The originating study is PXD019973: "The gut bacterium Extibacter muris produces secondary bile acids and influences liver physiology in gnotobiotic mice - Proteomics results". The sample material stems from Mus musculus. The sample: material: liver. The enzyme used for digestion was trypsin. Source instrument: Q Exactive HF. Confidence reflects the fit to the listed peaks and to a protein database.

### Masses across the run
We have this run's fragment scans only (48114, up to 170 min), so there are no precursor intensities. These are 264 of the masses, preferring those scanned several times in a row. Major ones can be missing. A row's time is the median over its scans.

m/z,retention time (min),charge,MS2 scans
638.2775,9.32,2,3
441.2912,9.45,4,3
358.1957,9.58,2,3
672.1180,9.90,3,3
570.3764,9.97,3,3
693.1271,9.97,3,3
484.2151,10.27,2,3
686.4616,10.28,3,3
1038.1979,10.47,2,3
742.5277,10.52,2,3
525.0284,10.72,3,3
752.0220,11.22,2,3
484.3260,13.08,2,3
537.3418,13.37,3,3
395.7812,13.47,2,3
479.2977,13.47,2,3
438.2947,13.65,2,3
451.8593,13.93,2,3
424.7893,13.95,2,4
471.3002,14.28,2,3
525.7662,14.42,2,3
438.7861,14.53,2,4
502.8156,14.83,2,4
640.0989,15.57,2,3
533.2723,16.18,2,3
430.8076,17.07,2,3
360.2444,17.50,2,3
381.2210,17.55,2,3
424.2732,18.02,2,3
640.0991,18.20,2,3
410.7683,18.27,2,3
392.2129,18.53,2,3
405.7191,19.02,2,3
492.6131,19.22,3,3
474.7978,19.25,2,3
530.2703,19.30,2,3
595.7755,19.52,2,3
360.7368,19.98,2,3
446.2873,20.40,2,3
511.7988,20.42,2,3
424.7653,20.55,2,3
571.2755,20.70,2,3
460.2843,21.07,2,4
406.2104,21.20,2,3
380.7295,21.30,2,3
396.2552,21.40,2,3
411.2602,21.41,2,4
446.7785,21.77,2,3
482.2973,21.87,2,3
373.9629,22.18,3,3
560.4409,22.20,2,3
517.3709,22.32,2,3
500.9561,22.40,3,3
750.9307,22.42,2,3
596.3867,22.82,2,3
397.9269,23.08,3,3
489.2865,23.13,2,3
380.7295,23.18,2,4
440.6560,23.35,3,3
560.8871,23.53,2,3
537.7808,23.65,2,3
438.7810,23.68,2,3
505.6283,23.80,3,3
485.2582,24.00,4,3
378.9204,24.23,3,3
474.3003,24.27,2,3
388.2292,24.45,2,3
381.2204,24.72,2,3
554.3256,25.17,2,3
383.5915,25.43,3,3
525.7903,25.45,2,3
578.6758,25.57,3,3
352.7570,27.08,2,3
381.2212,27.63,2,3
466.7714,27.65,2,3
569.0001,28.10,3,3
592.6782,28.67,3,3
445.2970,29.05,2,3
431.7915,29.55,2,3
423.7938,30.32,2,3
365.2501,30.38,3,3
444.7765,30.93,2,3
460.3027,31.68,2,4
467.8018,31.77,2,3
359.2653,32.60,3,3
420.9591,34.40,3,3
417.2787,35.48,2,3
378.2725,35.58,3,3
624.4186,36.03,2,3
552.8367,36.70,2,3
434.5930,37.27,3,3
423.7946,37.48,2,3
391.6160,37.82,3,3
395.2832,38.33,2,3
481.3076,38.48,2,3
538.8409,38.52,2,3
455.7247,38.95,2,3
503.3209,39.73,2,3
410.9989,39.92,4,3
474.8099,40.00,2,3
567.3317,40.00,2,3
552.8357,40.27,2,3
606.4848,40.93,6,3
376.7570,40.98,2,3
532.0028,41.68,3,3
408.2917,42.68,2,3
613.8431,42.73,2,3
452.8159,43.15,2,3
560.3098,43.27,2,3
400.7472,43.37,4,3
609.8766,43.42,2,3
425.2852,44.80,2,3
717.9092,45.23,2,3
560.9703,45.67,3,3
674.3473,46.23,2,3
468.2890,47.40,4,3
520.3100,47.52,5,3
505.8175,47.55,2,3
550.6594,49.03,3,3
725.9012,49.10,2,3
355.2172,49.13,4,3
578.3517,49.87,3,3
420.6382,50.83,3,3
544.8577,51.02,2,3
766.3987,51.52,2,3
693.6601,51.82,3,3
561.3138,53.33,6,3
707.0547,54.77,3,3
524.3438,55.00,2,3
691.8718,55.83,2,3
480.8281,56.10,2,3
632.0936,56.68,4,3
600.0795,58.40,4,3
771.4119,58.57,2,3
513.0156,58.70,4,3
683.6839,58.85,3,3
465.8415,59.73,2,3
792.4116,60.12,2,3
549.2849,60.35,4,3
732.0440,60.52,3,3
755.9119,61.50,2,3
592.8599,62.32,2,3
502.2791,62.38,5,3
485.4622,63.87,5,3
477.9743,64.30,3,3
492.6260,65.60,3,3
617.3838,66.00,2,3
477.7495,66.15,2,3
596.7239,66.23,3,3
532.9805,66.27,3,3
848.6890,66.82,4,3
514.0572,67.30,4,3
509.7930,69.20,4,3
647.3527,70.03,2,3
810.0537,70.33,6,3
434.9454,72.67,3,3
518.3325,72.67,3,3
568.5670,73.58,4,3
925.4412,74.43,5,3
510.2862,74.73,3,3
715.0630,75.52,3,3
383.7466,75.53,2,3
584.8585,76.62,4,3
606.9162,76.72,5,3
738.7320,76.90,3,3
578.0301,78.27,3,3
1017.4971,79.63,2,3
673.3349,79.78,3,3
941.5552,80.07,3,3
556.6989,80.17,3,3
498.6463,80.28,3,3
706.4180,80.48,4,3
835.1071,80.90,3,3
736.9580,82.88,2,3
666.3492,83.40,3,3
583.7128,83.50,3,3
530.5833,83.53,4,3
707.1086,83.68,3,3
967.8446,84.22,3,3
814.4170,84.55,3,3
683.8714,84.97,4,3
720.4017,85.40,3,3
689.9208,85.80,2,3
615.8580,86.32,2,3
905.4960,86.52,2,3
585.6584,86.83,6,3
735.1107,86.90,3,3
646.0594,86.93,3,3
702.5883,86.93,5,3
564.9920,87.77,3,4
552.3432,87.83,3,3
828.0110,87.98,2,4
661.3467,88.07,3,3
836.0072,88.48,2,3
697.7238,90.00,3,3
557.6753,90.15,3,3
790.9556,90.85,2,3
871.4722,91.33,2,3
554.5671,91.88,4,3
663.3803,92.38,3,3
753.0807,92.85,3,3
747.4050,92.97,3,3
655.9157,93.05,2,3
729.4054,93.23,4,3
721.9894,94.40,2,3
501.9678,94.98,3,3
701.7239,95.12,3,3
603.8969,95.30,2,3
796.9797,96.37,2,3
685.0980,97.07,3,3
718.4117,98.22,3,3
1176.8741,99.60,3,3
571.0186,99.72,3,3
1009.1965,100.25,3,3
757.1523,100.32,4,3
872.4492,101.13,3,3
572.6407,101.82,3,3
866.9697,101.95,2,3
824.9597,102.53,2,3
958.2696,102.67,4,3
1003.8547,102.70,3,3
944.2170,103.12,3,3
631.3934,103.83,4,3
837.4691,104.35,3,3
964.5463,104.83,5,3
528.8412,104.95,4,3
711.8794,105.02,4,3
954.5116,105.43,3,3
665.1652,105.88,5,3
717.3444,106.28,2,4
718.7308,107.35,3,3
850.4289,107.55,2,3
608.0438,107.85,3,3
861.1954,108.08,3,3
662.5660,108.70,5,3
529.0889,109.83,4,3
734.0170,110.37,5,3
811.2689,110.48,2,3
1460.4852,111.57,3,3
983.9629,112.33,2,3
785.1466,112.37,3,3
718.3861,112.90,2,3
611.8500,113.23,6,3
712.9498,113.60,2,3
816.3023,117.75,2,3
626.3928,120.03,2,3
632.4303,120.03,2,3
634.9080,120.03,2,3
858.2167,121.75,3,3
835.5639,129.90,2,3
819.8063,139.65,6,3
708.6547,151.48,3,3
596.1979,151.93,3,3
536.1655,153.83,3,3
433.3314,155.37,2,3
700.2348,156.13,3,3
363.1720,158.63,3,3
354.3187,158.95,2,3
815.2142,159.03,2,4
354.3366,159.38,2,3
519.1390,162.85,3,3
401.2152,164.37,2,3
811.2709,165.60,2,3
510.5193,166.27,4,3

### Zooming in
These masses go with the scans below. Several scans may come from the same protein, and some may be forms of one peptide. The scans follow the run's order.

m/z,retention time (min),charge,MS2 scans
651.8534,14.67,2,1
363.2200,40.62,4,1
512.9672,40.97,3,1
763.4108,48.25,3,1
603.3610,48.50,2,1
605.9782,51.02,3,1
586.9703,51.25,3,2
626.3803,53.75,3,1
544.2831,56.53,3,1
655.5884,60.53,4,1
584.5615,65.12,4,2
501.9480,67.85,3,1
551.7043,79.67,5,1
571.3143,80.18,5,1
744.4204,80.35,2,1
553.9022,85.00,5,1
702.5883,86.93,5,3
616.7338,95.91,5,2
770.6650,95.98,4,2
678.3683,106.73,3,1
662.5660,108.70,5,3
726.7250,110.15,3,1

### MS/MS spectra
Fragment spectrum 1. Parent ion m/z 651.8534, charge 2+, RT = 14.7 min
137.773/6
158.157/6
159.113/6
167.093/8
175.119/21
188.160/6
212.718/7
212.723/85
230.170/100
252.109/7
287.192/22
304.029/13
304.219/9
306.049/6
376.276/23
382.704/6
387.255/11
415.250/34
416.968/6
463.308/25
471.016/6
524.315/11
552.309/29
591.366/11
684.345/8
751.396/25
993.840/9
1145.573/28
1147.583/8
Best hit: (+229.16)-GQHC(+57.02)QSK(+229.16)
Estimated probability: 99%
Protein: Tetratricopeptide repeat protein 1 (Ttc1, Q91Z38)
Marked peaks: 230.170 = intact tag, 287.192 = b(1)+, 376.276 = y(1)+, 387.255 = a(2)+, 415.250 = b(2)+, 463.308 = y(2)+, 524.315 = a(3)+, 552.309 = b(3)+, 591.366 = y(3)+, 751.396 = y(4)+

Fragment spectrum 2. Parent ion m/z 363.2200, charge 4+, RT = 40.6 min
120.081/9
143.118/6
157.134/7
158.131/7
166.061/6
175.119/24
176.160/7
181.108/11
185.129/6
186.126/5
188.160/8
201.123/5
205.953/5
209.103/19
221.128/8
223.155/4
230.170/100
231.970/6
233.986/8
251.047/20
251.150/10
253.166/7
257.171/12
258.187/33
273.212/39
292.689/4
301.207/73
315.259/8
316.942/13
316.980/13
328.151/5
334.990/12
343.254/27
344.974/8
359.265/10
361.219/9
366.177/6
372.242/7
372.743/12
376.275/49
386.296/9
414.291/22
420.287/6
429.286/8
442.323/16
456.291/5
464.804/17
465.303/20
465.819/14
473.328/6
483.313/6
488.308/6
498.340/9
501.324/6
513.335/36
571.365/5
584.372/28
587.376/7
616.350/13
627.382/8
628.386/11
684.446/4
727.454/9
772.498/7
Best hit: (+229.16)-ALSDLHAHK(+229.16)
Estimated probability: 99%
Protein: Hemoglobin subunit alpha (Hba, P01942) (or a close relative)
Marked peaks: 230.170 = intact tag, 257.171 = y(2)++, 273.212 = a(1)+, 292.689 = y(3)++, 301.207 = b(1)+, 361.219 = y(4)++, 366.177 = internal DLH, 376.275 = y(1)+, 386.296 = a(2)+, 414.291 = b(2)+, 473.328 = a(3)+, 483.313 = b(3)-H2O+, 501.324 = b(3)+, 513.335 = y(2)+, 584.372 = y(3)+, 616.350 = b(4)+

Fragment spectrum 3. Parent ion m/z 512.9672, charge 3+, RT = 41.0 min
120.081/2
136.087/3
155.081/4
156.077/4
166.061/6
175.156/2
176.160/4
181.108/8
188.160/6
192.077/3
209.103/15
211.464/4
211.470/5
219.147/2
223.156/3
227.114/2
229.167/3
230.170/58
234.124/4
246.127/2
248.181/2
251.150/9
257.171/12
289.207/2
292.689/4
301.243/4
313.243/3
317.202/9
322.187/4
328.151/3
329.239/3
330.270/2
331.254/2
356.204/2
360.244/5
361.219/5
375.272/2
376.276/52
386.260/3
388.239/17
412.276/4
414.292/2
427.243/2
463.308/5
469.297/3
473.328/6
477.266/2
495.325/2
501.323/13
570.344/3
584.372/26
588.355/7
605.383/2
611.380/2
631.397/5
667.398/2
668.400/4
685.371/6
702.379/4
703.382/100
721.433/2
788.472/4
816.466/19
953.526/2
Relative to scan 2, this peptide measures about 87.03 Da heavier. Recurring here: scan 2's y(1)+, y(2)++, y(3)+, y(3)++ and y(4)++. Shifted by that mass: that scan's b(1)+ to 388.239 (b(2)+ here), b(2)+ to 501.323 (b(3)+ here), b(3)+ to 588.355 (b(4)+ here), b(4)+ to 703.382 (b(5)+ here).
Best hit: (+229.16)-SALSDLHAHK(+229.16)
Estimated probability: 99%
Protein: Hemoglobin subunit alpha (Hba, P01942) (or a close relative)
Marked peaks: 181.108 = internal HA-CO, 209.103 = internal HA, 223.156 = internal LH-CO, 230.170 = intact tag, 251.150 = internal LH, 257.171 = y(2)++, 289.207 = a(1)+, 292.689 = y(3)++, 317.202 = b(1)+, 322.187 = internal LHA, 360.244 = a(2)+, 361.219 = y(4)++, 376.276 = y(1)+, 388.239 = b(2)+, 473.328 = a(3)+, 477.266 = b(7)++, 495.325 = y(2)-H2O+, 501.323 = b(3)+, 570.344 = b(4)-H2O+, 584.372 = y(3)+, 588.355 = b(4)+, 685.371 = b(5)-H2O+, 703.382 = b(5)+, 721.433 = y(4)+, 788.472 = a(6)+, 816.466 = b(6)+, 953.526 = b(7)+

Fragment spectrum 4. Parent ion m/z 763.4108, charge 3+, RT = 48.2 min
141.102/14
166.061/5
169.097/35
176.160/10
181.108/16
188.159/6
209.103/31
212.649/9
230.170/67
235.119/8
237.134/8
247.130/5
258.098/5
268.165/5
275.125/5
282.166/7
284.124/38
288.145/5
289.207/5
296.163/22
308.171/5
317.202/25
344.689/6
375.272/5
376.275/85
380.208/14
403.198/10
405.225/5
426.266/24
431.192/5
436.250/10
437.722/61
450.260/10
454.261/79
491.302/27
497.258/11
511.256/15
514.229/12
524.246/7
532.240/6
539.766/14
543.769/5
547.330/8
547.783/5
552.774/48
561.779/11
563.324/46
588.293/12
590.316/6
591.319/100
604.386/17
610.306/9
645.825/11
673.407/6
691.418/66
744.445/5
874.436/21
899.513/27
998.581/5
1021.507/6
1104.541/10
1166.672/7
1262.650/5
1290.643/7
Best hit: (+229.16)-SHHPADFTPAVHASLDK(+229.16)
Estimated probability: 99%
Protein: Hemoglobin subunit alpha (Hba, P01942) (or a close relative)
Marked peaks: 141.102 = internal PA-CO, 169.097 = internal PA, 181.108 = internal HA-CO, 209.103 = internal HA, 230.170 = intact tag, 235.119 = internal HP, 237.134 = internal VH, 247.130 = internal HH-CO, 268.165 = internal PAV, 275.125 = internal HH, 284.124 = internal PAD, 289.207 = a(1)+, 296.163 = b(3)++, 308.171 = internal AVH, 317.202 = b(1)+, 344.689 = b(4)++, 376.275 = y(1)+, 380.208 = b(5)++, 405.225 = internal PAVH, 426.266 = a(2)+, 431.192 = internal PADF, 436.250 = b(2)-H2O+, 437.722 = b(6)++, 450.260 = y(6)++, 454.261 = b(2)+, 491.302 = y(2)+, 511.256 = b(7)++, 532.240 = internal PADFT, 552.774 = b(8)-H2O++, 561.779 = b(8)++, 563.324 = a(3)+, 591.319 = b(3)+, 604.386 = y(3)+, 610.306 = b(9)++, 645.825 = b(10)++, 673.407 = y(4)-H2O+, 691.418 = y(4)+, 744.445 = y(5)-H2O+, 874.436 = b(6)+, 899.513 = y(6)+, 998.581 = y(7)+, 1021.507 = b(7)+, 1104.541 = b(8)-H2O+, 1166.672 = y(9)+, 1262.650 = a(10)+, 1290.643 = b(10)+

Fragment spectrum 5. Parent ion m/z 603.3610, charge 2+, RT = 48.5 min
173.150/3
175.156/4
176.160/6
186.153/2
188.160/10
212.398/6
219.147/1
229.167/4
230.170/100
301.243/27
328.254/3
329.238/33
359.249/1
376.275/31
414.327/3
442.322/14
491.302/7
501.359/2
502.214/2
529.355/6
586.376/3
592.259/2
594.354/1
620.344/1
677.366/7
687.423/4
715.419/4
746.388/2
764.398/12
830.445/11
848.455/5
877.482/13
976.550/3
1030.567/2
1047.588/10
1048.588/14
Best hit: (+229.16)-VLSGEDK(+229.16)
Estimated probability: 99%
Protein: Hemoglobin subunit alpha (Hba, P01942) (or a close relative)
Marked peaks: 230.170 = intact tag, 301.243 = a(1)+, 329.238 = b(1)+, 359.249 = y(1)-NH3+, 376.275 = y(1)+, 414.327 = a(2)+, 442.322 = b(2)+, 491.302 = y(2)+, 501.359 = a(3)+, 529.355 = b(3)+, 586.376 = b(4)+, 594.354 = precursor-H2O++, 620.344 = y(3)+, 677.366 = y(4)+, 687.423 = a(5)+, 715.419 = b(5)+, 746.388 = y(5)-H2O+, 764.398 = y(5)+, 830.445 = b(6)+, 877.482 = y(6)+

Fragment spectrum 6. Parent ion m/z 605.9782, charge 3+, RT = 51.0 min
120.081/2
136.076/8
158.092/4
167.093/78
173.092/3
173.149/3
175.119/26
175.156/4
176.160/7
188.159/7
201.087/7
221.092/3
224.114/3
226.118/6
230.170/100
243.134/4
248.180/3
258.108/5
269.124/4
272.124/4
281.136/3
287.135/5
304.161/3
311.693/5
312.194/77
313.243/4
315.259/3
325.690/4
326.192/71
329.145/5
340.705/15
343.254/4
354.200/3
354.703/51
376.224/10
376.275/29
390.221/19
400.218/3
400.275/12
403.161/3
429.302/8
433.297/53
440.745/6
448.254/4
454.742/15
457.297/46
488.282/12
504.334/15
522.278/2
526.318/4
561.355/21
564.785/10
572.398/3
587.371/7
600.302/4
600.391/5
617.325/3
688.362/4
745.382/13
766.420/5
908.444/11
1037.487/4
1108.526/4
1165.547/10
Best hit: (+229.16)-IGGH(+57.02)GAEYGAEALER
Estimated probability: 90%
Protein: Hemoglobin subunit alpha (Hba, P01942) (or a close relative)
Marked peaks: 136.076 = immonium Y, 158.092 = y(1)-NH3+, 173.092 = internal AE-CO, 175.119 = y(1)+, 201.087 = internal AE, 221.092 = internal YG, 230.170 = intact tag, 243.134 = internal LE, 258.108 = internal GAE, 272.124 = internal AEA, 287.135 = y(2)-NH3+, 304.161 = y(2)+, 315.259 = a(1)+, 326.192 = b(4)++, 329.145 = internal GAEA, 343.254 = b(1)+, 354.703 = b(5)++, 390.221 = b(6)++, 400.218 = y(3)-NH3+, 400.275 = b(2)+, 429.302 = a(3)+, 454.742 = b(7)++, 457.297 = b(3)+, 488.282 = y(4)+, 564.785 = b(9)++, 600.302 = b(10)++, 617.325 = y(5)+, 688.362 = y(6)+, 745.382 = y(7)+, 908.444 = y(8)+, 1037.487 = y(9)+, 1108.526 = y(10)+, 1165.547 = y(11)+

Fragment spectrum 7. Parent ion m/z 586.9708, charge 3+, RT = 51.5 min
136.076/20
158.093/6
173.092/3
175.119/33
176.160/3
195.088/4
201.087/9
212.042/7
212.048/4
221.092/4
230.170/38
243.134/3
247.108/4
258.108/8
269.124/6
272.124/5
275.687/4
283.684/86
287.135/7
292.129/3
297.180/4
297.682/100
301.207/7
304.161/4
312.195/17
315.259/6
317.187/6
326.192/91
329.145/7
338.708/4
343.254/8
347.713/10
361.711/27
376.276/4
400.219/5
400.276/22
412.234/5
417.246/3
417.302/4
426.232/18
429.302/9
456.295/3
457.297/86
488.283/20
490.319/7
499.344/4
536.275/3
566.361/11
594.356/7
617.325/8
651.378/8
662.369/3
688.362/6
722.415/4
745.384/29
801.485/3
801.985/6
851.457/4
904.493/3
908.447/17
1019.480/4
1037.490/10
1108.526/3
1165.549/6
Relative to scan 6, the neutral mass is about 57.02 Da lighter. The peaks in common include that scan's y(4)+, y(5)+, y(6)+, y(7)+, y(8)+, y(9)+, y(10)+ and y(11)+. Shifted by that mass, divided by the ion's charge: that scan's b(4)++ to 297.682, b(5)++ to 326.192, b(6)++ to 361.711, b(7)++ to 426.232, b(9)++ to 536.275.
Best hit: (+229.16)-IGGHGAEYGAEALER
Estimated probability: 99%
Protein: Hemoglobin subunit alpha (Hba, P01942) (or a close relative)
Marked peaks: 136.076 = immonium Y, 158.093 = y(1)-NH3+, 173.092 = internal AE-CO, 175.119 = y(1)+, 195.088 = internal GH, 201.087 = internal AE, 221.092 = internal YG, 230.170 = intact tag, 243.134 = internal LE, 258.108 = internal GAE, 272.124 = internal AEA, 287.135 = y(2)-NH3+, 292.129 = internal YGA, 297.682 = b(4)++, 304.161 = y(2)+, 315.259 = a(1)+, 317.187 = b(5)-H2O++, 326.192 = b(5)++, 329.145 = internal GAEA, 343.254 = b(1)+, 361.711 = b(6)++, 400.219 = y(3)-NH3+, 400.276 = b(2)+, 417.246 = y(3)+, 426.232 = b(7)++, 429.302 = a(3)+, 457.297 = b(3)+, 488.283 = y(4)+, 536.275 = b(9)++, 566.361 = a(4)+, 594.356 = b(4)+, 617.325 = y(5)+, 651.378 = b(5)+, 688.362 = y(6)+, 722.415 = b(6)+, 745.384 = y(7)+, 851.457 = b(7)+, 908.447 = y(8)+, 1019.480 = y(9)-H2O+, 1037.490 = y(9)+, 1108.526 = y(10)+, 1165.549 = y(11)+

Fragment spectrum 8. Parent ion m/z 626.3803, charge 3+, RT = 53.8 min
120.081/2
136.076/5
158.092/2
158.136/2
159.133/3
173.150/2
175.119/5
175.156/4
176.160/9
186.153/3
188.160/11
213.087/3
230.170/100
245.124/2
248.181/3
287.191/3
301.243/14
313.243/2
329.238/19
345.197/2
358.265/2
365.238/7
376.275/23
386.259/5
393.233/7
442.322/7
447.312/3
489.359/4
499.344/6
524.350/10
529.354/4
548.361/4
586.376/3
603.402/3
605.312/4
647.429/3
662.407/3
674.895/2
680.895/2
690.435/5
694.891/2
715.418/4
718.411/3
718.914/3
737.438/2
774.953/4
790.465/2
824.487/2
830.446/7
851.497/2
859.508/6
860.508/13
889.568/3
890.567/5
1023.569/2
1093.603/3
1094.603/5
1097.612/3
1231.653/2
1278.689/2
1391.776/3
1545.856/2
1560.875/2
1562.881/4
Relative to scan 5, the neutral mass is about 671.41 Da heavier. The peaks in common include scan 5's b(1)+, b(2)+, b(3)+, b(4)+, b(5)+, b(6)+ and y(1)+.
Best hit: (+229.16)-VLSGEDK(+229.16)SNIK(+229.16)
Estimated probability: 99%
Protein: Hemoglobin subunit alpha (Hba, P01942) (or a close relative)
Marked peaks: 230.170 = intact tag, 301.243 = a(1)+, 329.238 = b(1)+, 358.265 = y(1)-H2O+, 376.275 = y(1)+, 442.322 = b(2)+, 489.359 = y(2)+, 524.350 = y(5)++, 529.354 = b(3)+, 586.376 = b(4)+, 603.402 = y(3)+, 674.895 = y(8)++, 690.435 = y(4)+, 694.891 = b(9)++, 715.418 = b(5)+, 718.411 = y(9)++, 718.914 = y(9)++ isotope, 774.953 = y(10)++, 830.446 = b(6)+

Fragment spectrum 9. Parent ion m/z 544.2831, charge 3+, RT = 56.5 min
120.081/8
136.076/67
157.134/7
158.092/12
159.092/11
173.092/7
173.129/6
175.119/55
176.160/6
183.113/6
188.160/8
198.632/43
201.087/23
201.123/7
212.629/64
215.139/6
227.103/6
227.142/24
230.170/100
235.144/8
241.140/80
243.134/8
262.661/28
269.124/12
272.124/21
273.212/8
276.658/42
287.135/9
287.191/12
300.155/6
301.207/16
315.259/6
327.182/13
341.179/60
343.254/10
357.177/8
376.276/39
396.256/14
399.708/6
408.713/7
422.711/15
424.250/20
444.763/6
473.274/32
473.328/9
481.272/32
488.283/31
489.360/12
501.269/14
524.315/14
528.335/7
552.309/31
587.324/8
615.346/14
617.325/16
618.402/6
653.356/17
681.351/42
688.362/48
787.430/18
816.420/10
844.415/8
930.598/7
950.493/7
Best hit: (+229.16)-GHGAEYVAEALER
Estimated probability: 99%
Protein: a variant or close relative of Hemoglobin subunit alpha (Hba, P01942)
Marked peaks: 136.076 = immonium Y, 158.092 = y(1)-NH3+, 173.092 = internal AE-CO, 175.119 = y(1)+, 201.087 = internal AE, 212.629 = b(2)++, 215.139 = internal LE-CO, 230.170 = intact tag, 241.140 = b(3)++, 243.134 = internal LE, 272.124 = internal AEA, 276.658 = b(4)++, 287.135 = y(2)-NH3+, 287.191 = b(1)+, 300.155 = internal VAE, 341.179 = b(5)++, 396.256 = a(2)+, 422.711 = b(6)++, 424.250 = b(2)+, 481.272 = b(3)+, 488.283 = y(4)+, 524.315 = a(4)+, 552.309 = b(4)+, 617.325 = y(5)+, 653.356 = a(5)+, 681.351 = b(5)+, 688.362 = y(6)+, 787.430 = y(7)+, 816.420 = a(6)+, 844.415 = b(6)+, 950.493 = y(8)+

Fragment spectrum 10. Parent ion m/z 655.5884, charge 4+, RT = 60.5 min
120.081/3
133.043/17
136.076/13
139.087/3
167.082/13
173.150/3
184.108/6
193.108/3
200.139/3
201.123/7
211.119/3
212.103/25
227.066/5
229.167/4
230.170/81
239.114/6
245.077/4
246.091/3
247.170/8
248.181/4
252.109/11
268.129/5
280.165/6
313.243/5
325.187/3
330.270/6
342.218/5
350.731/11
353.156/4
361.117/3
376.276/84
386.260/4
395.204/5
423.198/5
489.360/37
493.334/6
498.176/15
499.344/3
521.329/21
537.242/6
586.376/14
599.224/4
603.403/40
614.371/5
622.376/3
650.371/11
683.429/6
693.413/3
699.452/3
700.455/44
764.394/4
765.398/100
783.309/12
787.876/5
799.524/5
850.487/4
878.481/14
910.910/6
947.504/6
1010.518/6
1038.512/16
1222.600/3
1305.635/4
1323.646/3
Best hit: K(+229.16)YEDIC(+57.02)PSTHNMDVPNIK(+229.16)
Estimated probability: 75%
Close rivals: (+229.16)-KYEDIC(+57.02)PSTHNMDVPNIK(+229.16) (confidence 25%)
These differ only in where the modification sits.
Protein: Eukaryotic translation initiation factor 5A-1 (Eif5a, P63242) (or a close relative)
Marked peaks (first sequence): 133.043 = immonium C(cam), 136.076 = immonium Y, 184.108 = internal PN-CO, 211.119 = internal TH-CO, 212.103 = internal PN, 227.066 = internal ED-H2O, 230.170 = intact tag, 239.114 = internal TH, 245.077 = internal ED, 246.091 = internal NM, 252.109 = internal HN, 325.187 = internal PNI, 330.270 = a(1)+, 342.218 = y(4)-NH3++, 350.731 = y(4)++, 353.156 = internal THN, 361.117 = internal NMD, 376.276 = y(1)+, 423.198 = internal PSTH, 489.360 = y(2)+, 493.334 = a(2)+, 498.176 = internal HNMD, 521.329 = b(2)+, 537.242 = internal PSTHN, 586.376 = y(3)-NH3+, 603.403 = y(3)+, 622.376 = a(3)+, 650.371 = b(3)+, 683.429 = y(4)-NH3+, 700.455 = y(4)+, 765.398 = b(4)+, 787.876 = b(11)++, 799.524 = y(5)+, 850.487 = a(5)+, 878.481 = b(5)+, 910.910 = b(13)++, 1010.518 = a(6)+, 1038.512 = b(6)+, 1222.600 = b(8)+, 1305.635 = b(9)-H2O+, 1323.646 = b(9)+

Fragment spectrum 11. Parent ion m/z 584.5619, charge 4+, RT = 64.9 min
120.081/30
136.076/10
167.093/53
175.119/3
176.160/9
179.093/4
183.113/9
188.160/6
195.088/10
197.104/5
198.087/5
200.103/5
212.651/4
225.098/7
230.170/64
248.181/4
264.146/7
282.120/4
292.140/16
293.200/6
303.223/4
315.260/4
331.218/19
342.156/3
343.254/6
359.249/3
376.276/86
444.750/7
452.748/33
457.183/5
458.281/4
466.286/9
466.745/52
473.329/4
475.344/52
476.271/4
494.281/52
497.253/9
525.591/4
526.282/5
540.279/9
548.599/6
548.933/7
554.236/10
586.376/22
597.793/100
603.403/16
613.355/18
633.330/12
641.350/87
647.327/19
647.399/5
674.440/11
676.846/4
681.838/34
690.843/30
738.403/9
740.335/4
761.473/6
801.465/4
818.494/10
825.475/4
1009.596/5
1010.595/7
Best hit: (+229.16)-TYFPH(+57.02)FDVSHGSAQVK(+229.16)
Estimated probability: 90%
Protein: Hemoglobin subunit alpha (Hba, P01942) (or a close relative)
Marked peaks: 120.081 = immonium F, 136.076 = immonium Y, 167.093 = internal HG-CO, 195.088 = internal HG, 197.104 = internal SH-CO, 200.103 = internal AQ, 225.098 = internal SH, 230.170 = intact tag, 264.146 = internal PH(+57.02)-CO, 282.120 = internal SHG, 292.140 = internal PH(+57.02), 303.223 = a(1)+, 331.218 = b(1)+, 342.156 = internal H(+57.02)F, 359.249 = y(1)-NH3+, 376.276 = y(1)+, 457.183 = internal H(+57.02)FD, 466.286 = a(2)+, 466.745 = b(5)++, 475.344 = y(2)+, 476.271 = b(2)-H2O+, 494.281 = b(2)+, 525.591 = b(11)+++, 540.279 = b(6)++, 554.236 = internal PH(+57.02)FD, 586.376 = y(3)-NH3+, 597.793 = b(7)++, 603.403 = y(3)+, 613.355 = a(3)+, 641.350 = b(3)+, 647.327 = b(8)++, 674.440 = y(4)+, 681.838 = b(9)-H2O++, 690.843 = b(9)++, 738.403 = b(4)+, 740.335 = internal PH(+57.02)FDVS, 761.473 = y(5)+, 801.465 = y(6)-NH3+, 818.494 = y(6)+

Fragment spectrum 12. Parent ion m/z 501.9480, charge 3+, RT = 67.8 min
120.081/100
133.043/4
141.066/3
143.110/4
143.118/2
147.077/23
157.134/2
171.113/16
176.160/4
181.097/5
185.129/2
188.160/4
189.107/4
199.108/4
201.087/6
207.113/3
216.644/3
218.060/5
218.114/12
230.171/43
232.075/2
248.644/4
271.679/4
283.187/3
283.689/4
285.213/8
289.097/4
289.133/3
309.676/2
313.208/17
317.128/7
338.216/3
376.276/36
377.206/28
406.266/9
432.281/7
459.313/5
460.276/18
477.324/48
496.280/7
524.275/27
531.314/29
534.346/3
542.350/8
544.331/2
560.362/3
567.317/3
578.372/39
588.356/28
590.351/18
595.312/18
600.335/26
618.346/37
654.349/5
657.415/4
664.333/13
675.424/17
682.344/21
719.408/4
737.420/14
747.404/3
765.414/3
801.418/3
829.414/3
Best hit: (+229.16)-M(+15.99)FASFPTTK(+229.16)
Estimated probability: 99%
Protein: Hemoglobin subunit alpha (Hba, P01942) (or a close relative)
Marked peaks: 120.081 = immonium F, 171.113 = internal PT-CO, 181.097 = internal PT-H2O, 199.108 = internal PT, 230.171 = intact tag, 338.216 = y(4)++, 376.276 = y(1)+, 377.206 = b(1)+, 459.313 = y(2)-H2O+, 460.276 = b(2)-CH4SO+, 477.324 = y(2)+, 524.275 = b(2)+, 531.314 = b(3)-CH4SO+, 560.362 = y(3)-H2O+, 567.317 = a(3)+, 578.372 = y(3)+, 595.312 = b(3)+, 618.346 = b(4)-CH4SO+, 654.349 = a(4)+, 657.415 = y(4)-H2O+, 664.333 = b(4)-H2O+, 675.424 = y(4)+, 682.344 = b(4)+, 765.414 = b(5)-CH4SO+, 801.418 = a(5)+, 829.414 = b(5)+

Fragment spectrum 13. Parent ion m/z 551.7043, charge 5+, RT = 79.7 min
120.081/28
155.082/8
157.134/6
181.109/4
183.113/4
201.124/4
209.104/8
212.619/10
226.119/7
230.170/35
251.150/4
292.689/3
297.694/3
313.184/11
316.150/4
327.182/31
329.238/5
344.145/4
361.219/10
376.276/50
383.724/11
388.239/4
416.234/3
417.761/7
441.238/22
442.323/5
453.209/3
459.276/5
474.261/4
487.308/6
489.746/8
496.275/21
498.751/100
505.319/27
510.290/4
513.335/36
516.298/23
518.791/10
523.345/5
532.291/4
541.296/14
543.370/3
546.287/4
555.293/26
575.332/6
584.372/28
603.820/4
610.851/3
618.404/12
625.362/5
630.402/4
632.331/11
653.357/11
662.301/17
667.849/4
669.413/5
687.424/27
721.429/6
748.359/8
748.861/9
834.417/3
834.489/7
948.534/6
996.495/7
Against scan 3, the neutral mass is about 1217.61 Da heavier. The peaks in common include scan 3's b(2)+, y(1)+, y(3)+, y(3)++, y(4)+ and y(4)++.
Best hit: (+229.16)-SAAGHLDDLPGALSALSDLHAHK(+229.16)
Estimated probability: 99%
Protein: Hemoglobin subunit alpha (Hba, P01942) (or a close relative)
Marked peaks: 155.082 = internal PG, 181.109 = internal HA-CO, 183.113 = internal LS-H2O, 201.124 = internal LS, 209.104 = internal HA, 226.119 = internal PGA, 230.170 = intact tag, 251.150 = internal HL, 292.689 = y(3)++, 316.150 = internal LSD, 327.182 = b(5)++, 344.145 = internal LDD, 361.219 = y(4)++, 376.276 = y(1)+, 383.724 = b(6)++, 388.239 = b(2)+, 417.761 = y(5)++, 441.238 = b(7)++, 453.209 = internal SDLH, 459.276 = b(3)+, 474.261 = y(21)^5, 489.746 = b(8)-H2O++, 498.751 = b(8)++, 513.335 = y(2)+, 516.298 = b(4)+, 518.791 = y(7)++, 546.287 = b(9)-H2O++, 555.293 = b(9)++, 575.332 = y(8)++, 584.372 = y(3)+, 603.820 = b(10)++, 610.851 = y(9)++, 625.362 = a(5)+, 632.331 = b(11)++, 653.357 = b(5)+, 667.849 = b(12)++, 721.429 = y(4)+, 996.495 = b(8)+

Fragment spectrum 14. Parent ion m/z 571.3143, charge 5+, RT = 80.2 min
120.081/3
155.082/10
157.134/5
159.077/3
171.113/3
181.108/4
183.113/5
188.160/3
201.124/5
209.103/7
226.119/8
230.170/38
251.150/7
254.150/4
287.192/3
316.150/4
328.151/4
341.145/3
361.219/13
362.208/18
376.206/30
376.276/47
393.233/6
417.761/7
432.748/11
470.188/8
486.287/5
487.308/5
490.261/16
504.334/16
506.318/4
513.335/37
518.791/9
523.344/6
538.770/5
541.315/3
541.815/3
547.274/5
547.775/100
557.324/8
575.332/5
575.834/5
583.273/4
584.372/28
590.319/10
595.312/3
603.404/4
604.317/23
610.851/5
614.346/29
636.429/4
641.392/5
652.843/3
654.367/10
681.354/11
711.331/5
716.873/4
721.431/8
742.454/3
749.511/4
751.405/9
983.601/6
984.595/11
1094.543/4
Against scan 3, this peptide measures about 1315.66 Da heavier. The peaks in common include that scan's y(1)+, y(3)+, y(4)+ and y(4)++.
Best hit: (+229.16)-ANAAGHLDDLPGALSALSDLHAHK(+229.16)
Estimated probability: 99%
Protein: a variant or close relative of Hemoglobin subunit alpha (Hba, P01942)
Marked peaks: 155.082 = internal PG, 159.077 = internal SA, 181.108 = internal HA-CO, 183.113 = internal LS-H2O, 201.124 = internal LS, 209.103 = internal HA, 226.119 = internal PGA, 230.170 = intact tag, 251.150 = internal HL, 316.150 = internal LSD, 361.219 = y(4)++, 376.206 = b(6)++, 376.276 = y(1)+, 417.761 = y(5)++, 432.748 = b(7)++, 486.287 = b(3)+, 490.261 = b(8)++, 513.335 = y(2)+, 518.791 = y(7)++, 538.770 = b(9)-H2O++, 547.775 = b(9)++, 557.324 = b(4)+, 575.332 = y(8)++, 575.834 = y(8)++ isotope, 584.372 = y(3)+, 595.312 = b(10)-H2O++, 604.317 = b(10)++, 610.851 = y(9)++, 614.346 = b(5)+, 652.843 = b(11)++, 654.367 = y(10)++, 681.354 = b(12)++, 716.873 = b(13)++, 721.431 = y(4)+, 751.405 = b(6)+, 1094.543 = b(9)+

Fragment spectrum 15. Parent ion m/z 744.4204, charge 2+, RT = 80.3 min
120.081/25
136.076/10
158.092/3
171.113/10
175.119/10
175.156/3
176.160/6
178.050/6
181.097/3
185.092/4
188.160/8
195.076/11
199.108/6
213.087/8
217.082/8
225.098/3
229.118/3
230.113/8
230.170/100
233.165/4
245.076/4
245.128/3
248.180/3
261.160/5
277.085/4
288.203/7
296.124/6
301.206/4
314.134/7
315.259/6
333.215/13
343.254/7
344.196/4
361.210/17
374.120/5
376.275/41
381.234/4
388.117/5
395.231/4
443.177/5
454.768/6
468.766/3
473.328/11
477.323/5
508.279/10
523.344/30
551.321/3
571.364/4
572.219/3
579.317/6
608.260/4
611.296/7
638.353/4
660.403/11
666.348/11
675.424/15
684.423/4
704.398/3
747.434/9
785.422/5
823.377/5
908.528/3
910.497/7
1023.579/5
Compared with scan 12, this peptide measures about 16.00 Da lighter. Shared peaks include that scan's y(1)+, y(2)+ and y(4)+. Moved by the same mass: scan 12's b(1)+ to 361.210, b(2)+ to 508.279, b(3)+ to 579.317, b(4)+ to 666.348.
Best hit: (+229.16)-MFASFPTTK(+229.16)
Estimated probability: 99%
Protein: Hemoglobin subunit alpha (Hba, P01942) (or a close relative)
Marked peaks: 120.081 = immonium F, 230.170 = intact tag, 333.215 = a(1)+, 361.210 = b(1)+, 376.275 = y(1)+, 477.323 = y(2)+, 508.279 = b(2)+, 551.321 = a(3)+, 579.317 = b(3)+, 638.353 = a(4)+, 666.348 = b(4)+, 675.424 = y(4)+

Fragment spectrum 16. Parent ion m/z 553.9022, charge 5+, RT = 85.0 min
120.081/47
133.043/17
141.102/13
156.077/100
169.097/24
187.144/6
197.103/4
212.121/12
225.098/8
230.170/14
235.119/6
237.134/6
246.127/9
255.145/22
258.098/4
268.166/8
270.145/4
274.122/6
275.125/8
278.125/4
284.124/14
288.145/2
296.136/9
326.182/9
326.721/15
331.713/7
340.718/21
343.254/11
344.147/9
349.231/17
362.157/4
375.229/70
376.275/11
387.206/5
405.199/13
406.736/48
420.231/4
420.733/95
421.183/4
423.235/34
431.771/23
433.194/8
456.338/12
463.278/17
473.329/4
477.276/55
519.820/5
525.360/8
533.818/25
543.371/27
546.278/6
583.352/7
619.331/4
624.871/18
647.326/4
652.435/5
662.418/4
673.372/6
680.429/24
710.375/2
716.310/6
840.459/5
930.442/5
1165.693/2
Best hit: (+229.16)-LLSHC(+57.02)LLVTLASHHPADFTPAVH
Estimated probability: 99%
Protein: Hemoglobin subunit alpha (Hba, P01942) (or a close relative)
Marked peaks: 120.081 = immonium F, 133.043 = immonium C(cam), 141.102 = internal PA-CO, 156.077 = y(1)+, 169.097 = internal PA, 197.103 = internal SH-CO, 212.121 = y(4)++, 225.098 = internal SH, 230.170 = intact tag, 235.119 = internal HP, 237.134 = y(2)-H2O+, 246.127 = internal C(+57.02)L-CO, 255.145 = y(2)+, 268.166 = internal PAV, 270.145 = internal TPA, 274.122 = internal C(+57.02)L, 275.125 = internal HH, 278.125 = internal ASH-H2O, 284.124 = internal PAD, 296.136 = internal ASH, 326.182 = y(3)+, 331.713 = b(4)-H2O++, 340.718 = b(4)++, 343.254 = b(1)+, 344.147 = internal SHH-H2O, 362.157 = internal SHH, 387.206 = internal C(+57.02)LL, 420.733 = b(5)++, 421.183 = internal HPAD, 423.235 = y(4)+, 433.194 = internal ASHH, 456.338 = b(2)+, 477.276 = b(6)++, 525.360 = b(3)-H2O+, 533.818 = b(7)++, 543.371 = b(3)+, 583.352 = b(8)++, 624.871 = b(9)-H2O++, 652.435 = a(4)+, 662.418 = b(4)-H2O+, 680.429 = b(4)+, 840.459 = b(5)+, 1165.693 = b(8)+

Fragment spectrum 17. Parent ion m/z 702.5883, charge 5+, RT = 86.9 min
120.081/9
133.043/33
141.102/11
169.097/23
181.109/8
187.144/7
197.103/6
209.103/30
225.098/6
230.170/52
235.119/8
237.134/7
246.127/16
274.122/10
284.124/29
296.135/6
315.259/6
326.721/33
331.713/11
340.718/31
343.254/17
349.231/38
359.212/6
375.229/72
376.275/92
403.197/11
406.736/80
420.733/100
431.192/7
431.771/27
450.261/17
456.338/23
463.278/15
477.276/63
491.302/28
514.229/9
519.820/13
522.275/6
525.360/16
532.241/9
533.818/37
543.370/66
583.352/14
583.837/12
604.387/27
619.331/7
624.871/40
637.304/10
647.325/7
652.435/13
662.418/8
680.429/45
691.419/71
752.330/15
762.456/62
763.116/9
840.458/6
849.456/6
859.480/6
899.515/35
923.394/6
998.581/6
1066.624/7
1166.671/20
Compared with scan 16, the neutral mass is about 743.43 Da heavier. Shared peaks include scan 16's b(3)+, b(4)+, b(4)++, b(5)+, b(5)++, b(6)++, b(7)++ and b(8)++. Moved by the same mass, divided by the ion's charge: scan 16's y(1)+ to 899.515 (y(6)+ here), y(2)+ to 998.581 (y(7)+ here), y(4)+ to 1166.671 (y(9)+ here), y(4)++ to 583.837 (y(9)++ here).
Best hit: (+229.16)-LLSHC(+57.02)LLVTLASHHPADFTPAVHASLDK(+229.16)
Estimated probability: 99%
Protein: Hemoglobin subunit alpha (Hba, P01942) (or a close relative)
Marked peaks: 120.081 = immonium F, 133.043 = immonium C(cam), 141.102 = internal PA-CO, 169.097 = internal PA, 181.109 = internal HA-CO, 197.103 = internal SH-CO, 209.103 = internal HA, 225.098 = internal SH, 230.170 = intact tag, 235.119 = internal HP, 237.134 = internal VH, 246.127 = internal C(+57.02)L-CO, 274.122 = internal C(+57.02)L, 284.124 = internal PAD, 296.135 = internal ASH, 315.259 = a(1)+, 331.713 = b(4)-H2O++, 340.718 = b(4)++, 343.254 = b(1)+, 376.275 = y(1)+, 420.733 = b(5)++, 431.192 = internal PADF, 450.261 = y(6)++, 456.338 = b(2)+, 477.276 = b(6)++, 491.302 = y(2)+, 525.360 = b(3)-H2O+, 532.241 = internal PADFT, 533.818 = b(7)++, 543.370 = b(3)+, 583.352 = b(8)++, 583.837 = y(9)++, 604.387 = y(3)+, 624.871 = b(9)-H2O++, 652.435 = a(4)+, 662.418 = b(4)-H2O+, 680.429 = b(4)+, 691.419 = y(4)+, 762.456 = y(5)+, 840.458 = b(5)+, 849.456 = y(14)++, 899.515 = y(6)+, 998.581 = y(7)+, 1066.624 = b(7)+, 1166.671 = y(9)+

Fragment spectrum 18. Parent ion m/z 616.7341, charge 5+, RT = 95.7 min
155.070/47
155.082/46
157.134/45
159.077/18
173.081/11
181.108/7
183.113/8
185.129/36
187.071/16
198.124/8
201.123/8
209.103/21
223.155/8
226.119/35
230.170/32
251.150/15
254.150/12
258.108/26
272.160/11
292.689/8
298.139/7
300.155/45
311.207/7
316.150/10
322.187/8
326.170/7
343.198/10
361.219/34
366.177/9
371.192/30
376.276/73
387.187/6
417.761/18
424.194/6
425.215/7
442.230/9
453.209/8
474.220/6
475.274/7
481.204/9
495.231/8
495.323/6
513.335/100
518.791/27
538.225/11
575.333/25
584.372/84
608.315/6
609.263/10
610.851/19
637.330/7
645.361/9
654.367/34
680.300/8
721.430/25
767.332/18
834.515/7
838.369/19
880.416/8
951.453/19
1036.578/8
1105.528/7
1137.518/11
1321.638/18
Compared with scan 13, this peptide measures about 325.15 Da heavier. Shared peaks include that scan's y(3)+, y(3)++, y(4)+, y(4)++, y(5)++, y(7)++, y(8)++ and y(9)++. Moved by the same mass: scan 13's b(8)+ to 1321.638 (b(14)+ here).
Best hit: IADALASAAGHLDDLPGALSALSDLHAHK(+229.16)
Estimated probability: 99%
Protein: a variant or close relative of Hemoglobin subunit alpha (Hba, P01942)
Marked peaks: 155.082 = internal PG, 157.134 = a(2)+, 159.077 = internal AS, 181.108 = internal HA-CO, 183.113 = internal LS-H2O, 185.129 = b(2)+, 187.071 = internal AD, 201.123 = internal LS, 209.103 = internal HA, 223.155 = internal HL-CO, 226.119 = internal PGA, 230.170 = intact tag, 251.150 = internal HL, 258.108 = internal ADA, 272.160 = a(3)+, 292.689 = y(3)++, 298.139 = internal LSD-H2O, 300.155 = b(3)+, 316.150 = internal LSD, 322.187 = internal LHA, 326.170 = internal DLP, 343.198 = a(4)+, 361.219 = y(4)++, 366.177 = internal HLD, 371.192 = b(4)+, 376.276 = y(1)+, 387.187 = internal ALSD, 417.761 = y(5)++, 453.209 = internal SDLH, 475.274 = y(6)++, 481.204 = internal HLDD, 495.323 = y(2)-H2O+, 513.335 = y(2)+, 518.791 = y(7)++, 575.333 = y(8)++, 584.372 = y(3)+, 610.851 = y(9)++, 645.361 = y(10)-H2O++, 654.367 = y(10)++, 721.430 = y(4)+, 834.515 = y(5)+, 1036.578 = y(7)+, 1321.638 = b(14)+

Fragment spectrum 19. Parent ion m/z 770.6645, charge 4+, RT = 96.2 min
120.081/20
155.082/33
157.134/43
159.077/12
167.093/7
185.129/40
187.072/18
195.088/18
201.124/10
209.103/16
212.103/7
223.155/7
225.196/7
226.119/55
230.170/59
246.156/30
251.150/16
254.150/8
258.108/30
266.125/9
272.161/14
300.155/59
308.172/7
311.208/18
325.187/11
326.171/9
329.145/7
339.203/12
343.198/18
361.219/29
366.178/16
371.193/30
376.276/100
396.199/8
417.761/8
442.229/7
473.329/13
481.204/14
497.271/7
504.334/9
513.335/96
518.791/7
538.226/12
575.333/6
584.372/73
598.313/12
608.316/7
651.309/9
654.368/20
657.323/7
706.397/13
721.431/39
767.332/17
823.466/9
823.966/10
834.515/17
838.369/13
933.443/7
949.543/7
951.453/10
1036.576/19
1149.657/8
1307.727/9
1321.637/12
Same neutral mass as scan 18, at another charge. Recurring here: scan 18's y(4)+, y(4)++, y(5)+, y(5)++, y(7)+, y(7)++, y(8)++ and y(10)++.
Best hit: IADALASAAGHLDDLPGALSALSDLHAHK(+229.16)
Estimated probability: 99%
Protein: a variant or close relative of Hemoglobin subunit alpha (Hba, P01942)
Marked peaks: 155.082 = internal PG, 157.134 = a(2)+, 159.077 = internal AS, 167.093 = internal GH-CO, 185.129 = b(2)+, 187.072 = internal AD, 195.088 = internal GH, 201.124 = internal LS, 209.103 = internal HA, 223.155 = internal HL-CO, 226.119 = internal PGA, 230.170 = intact tag, 251.150 = internal HL, 258.108 = internal ADA, 266.125 = internal AGH, 272.161 = a(3)+, 300.155 = b(3)+, 308.172 = internal GHL, 326.171 = internal DLP, 339.203 = internal LPGA, 343.198 = a(4)+, 361.219 = y(4)++, 366.178 = internal HLD, 371.193 = b(4)+, 376.276 = y(1)+, 417.761 = y(5)++, 481.204 = internal HLDD, 497.271 = internal PGALSA, 513.335 = y(2)+, 518.791 = y(7)++, 575.333 = y(8)++, 584.372 = y(3)+, 654.368 = y(10)++, 721.431 = y(4)+, 823.466 = y(14)++, 823.966 = y(14)++ isotope, 834.515 = y(5)+, 949.543 = y(6)+, 1036.576 = y(7)+, 1149.657 = y(8)+, 1307.727 = y(10)+, 1321.637 = b(14)+

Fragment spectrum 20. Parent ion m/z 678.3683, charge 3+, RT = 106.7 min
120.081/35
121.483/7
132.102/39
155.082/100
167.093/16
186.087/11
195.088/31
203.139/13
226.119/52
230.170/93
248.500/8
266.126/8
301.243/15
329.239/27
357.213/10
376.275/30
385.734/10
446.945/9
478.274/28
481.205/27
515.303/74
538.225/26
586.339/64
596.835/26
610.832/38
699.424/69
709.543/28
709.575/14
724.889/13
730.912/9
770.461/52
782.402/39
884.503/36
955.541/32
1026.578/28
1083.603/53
Best hit: (+229.16)-VADALANAAGHLDDLPGAL
Estimated probability: 99%
Protein: a variant or close relative of Hemoglobin subunit alpha (Hba, P01942)
Marked peaks: 132.102 = y(1)+, 155.082 = internal PG, 167.093 = internal GH-CO, 186.087 = internal AN, 195.088 = internal GH, 203.139 = y(2)+, 226.119 = internal PGA, 230.170 = intact tag, 266.126 = internal AGH, 301.243 = a(1)+, 329.239 = b(1)+, 357.213 = y(4)+, 481.205 = internal HLDD, 515.303 = b(3)+, 586.339 = b(4)+, 610.832 = b(11)++, 699.424 = b(5)+, 724.889 = b(13)++, 770.461 = b(6)+, 782.402 = b(14)++, 884.503 = b(7)+, 955.541 = b(8)+, 1026.578 = b(9)+, 1083.603 = b(10)+

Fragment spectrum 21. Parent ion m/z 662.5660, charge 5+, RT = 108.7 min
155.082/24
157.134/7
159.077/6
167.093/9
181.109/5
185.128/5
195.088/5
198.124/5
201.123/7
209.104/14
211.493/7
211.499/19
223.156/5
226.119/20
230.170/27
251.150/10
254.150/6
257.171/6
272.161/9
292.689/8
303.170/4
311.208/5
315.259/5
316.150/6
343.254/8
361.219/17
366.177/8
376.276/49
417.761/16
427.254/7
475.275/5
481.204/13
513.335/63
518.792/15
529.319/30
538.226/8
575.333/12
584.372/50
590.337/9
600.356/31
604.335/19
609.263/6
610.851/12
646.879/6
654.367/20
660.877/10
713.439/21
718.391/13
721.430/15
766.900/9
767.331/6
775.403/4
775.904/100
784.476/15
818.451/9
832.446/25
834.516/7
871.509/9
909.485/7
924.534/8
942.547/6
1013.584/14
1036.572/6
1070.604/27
Against scan 18, the neutral mass is about 229.16 Da heavier. Shared peaks include that scan's y(5)+, y(5)++, y(6)++, y(7)+, y(7)++, y(8)++, y(9)++ and y(10)++. Shifted by that mass: that scan's b(3)+ to 529.319, b(4)+ to 600.356.
Best hit: (+229.16)-IADALASAAGHLDDLPGALSALSDLHAHK(+229.16)
Estimated probability: 99%
Protein: a variant or close relative of Hemoglobin subunit alpha (Hba, P01942)
Marked peaks: 155.082 = internal PG, 157.134 = internal AL-CO, 159.077 = internal AS, 167.093 = internal GH-CO, 181.109 = internal HA-CO, 185.128 = internal AL, 195.088 = internal GH, 201.123 = internal LS, 209.104 = internal HA, 223.156 = internal HL-CO, 226.119 = internal PGA, 230.170 = intact tag, 251.150 = internal HL, 254.150 = internal LAS-H2O, 257.171 = y(2)++, 272.161 = internal LAS, 292.689 = y(3)++, 315.259 = a(1)+, 316.150 = internal LSD, 343.254 = b(1)+, 361.219 = y(4)++, 366.177 = internal HLD, 376.276 = y(1)+, 417.761 = y(5)++, 475.275 = y(6)++, 481.204 = internal HLDD, 513.335 = y(2)+, 518.792 = y(7)++, 529.319 = b(3)+, 575.333 = y(8)++, 584.372 = y(3)+, 600.356 = b(4)+, 604.335 = b(11)++, 610.851 = y(9)++, 654.367 = y(10)++, 660.877 = b(12)++, 713.439 = b(5)+, 718.391 = b(13)++, 721.430 = y(4)+, 766.900 = b(14)-H2O++, 775.904 = b(14)++, 784.476 = b(6)+, 832.446 = b(15)++, 834.516 = y(5)+, 871.509 = b(7)+, 909.485 = b(17)++, 924.534 = b(8)-H2O+, 942.547 = b(8)+, 1013.584 = b(9)+, 1036.572 = y(7)+, 1070.604 = b(10)+

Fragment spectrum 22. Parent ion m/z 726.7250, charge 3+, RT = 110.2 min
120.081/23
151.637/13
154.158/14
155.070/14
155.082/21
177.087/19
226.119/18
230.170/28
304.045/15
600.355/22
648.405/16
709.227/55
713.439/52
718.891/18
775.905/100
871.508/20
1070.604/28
Against scan 21, this peptide measures about 1130.64 Da lighter. The peaks in common include scan 21's b(4)+, b(5)+, b(7)+, b(10)+ and b(14)++.
Best hit: (+229.16)-IADALASAAGHLDDLPGALSA
Estimated probability: 90%
Protein: a variant or close relative of Hemoglobin subunit alpha (Hba, P01942)
Marked peaks: 155.082 = internal PG, 177.087 = y(2)+, 226.119 = internal PGA, 230.170 = intact tag, 600.355 = b(4)+, 713.439 = b(5)+, 775.905 = b(14)++, 871.508 = b(7)+, 1070.604 = b(10)+

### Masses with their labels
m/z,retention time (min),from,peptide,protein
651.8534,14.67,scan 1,(+229.16)-GQHC(+57.02)QSK(+229.16),Ttc1
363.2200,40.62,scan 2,(+229.16)-ALSDLHAHK(+229.16),Hba (or a close relative)
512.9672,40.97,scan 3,(+229.16)-SALSDLHAHK(+229.16),Hba (or a close relative)
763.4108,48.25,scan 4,(+229.16)-SHHPADFTPAVHASLDK(+229.16),Hba (or a close relative)
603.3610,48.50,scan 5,(+229.16)-VLSGEDK(+229.16),Hba (or a close relative)
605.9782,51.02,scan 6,(+229.16)-IGGH(+57.02)GAEYGAEALER,Hba (or a close relative)
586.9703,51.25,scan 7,(+229.16)-IGGHGAEYGAEALER,Hba (or a close relative)
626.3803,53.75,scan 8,(+229.16)-VLSGEDK(+229.16)SNIK(+229.16),Hba (or a close relative)
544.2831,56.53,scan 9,(+229.16)-GHGAEYVAEALER,a variant or close relative of Hba
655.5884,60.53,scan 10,K(+229.16)YEDIC(+57.02)PSTHNMDVPNIK(+229.16) (site uncertain),Eif5a (or a close relative)
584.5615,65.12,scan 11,(+229.16)-TYFPH(+57.02)FDVSHGSAQVK(+229.16),Hba (or a close relative)
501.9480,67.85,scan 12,(+229.16)-M(+15.99)FASFPTTK(+229.16),Hba (or a close relative)
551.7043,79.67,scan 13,(+229.16)-SAAGHLDDLPGALSALSDLHAHK(+229.16),Hba (or a close relative)
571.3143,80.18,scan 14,(+229.16)-ANAAGHLDDLPGALSALSDLHAHK(+229.16),a variant or close relative of Hba
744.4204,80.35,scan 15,(+229.16)-MFASFPTTK(+229.16),Hba (or a close relative)
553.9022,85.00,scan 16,(+229.16)-LLSHC(+57.02)LLVTLASHHPADFTPAVH,Hba (or a close relative)
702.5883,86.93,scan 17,(+229.16)-LLSHC(+57.02)LLVTLASHHPADFTPAVHASLDK(+229.16),Hba (or a close relative)
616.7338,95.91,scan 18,IADALASAAGHLDDLPGALSALSDLHAHK(+229.16),a variant or close relative of Hba
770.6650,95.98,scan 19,IADALASAAGHLDDLPGALSALSDLHAHK(+229.16),a variant or close relative of Hba
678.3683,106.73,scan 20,(+229.16)-VADALANAAGHLDDLPGAL,a variant or close relative of Hba
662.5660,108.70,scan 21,(+229.16)-IADALASAAGHLDDLPGALSALSDLHAHK(+229.16),a variant or close relative of Hba
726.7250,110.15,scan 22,(+229.16)-IADALASAAGHLDDLPGALSA,a variant or close relative of Hba

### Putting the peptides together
- Scans 2, 3, 4, 5, 6, 7, 8, 9, 11, 12, 13, 14, 15, 16, 17, 18, 19, 20, 21 and 22: 16 peptides of Hemoglobin subunit alpha (Hba, P01942) or of its close relatives.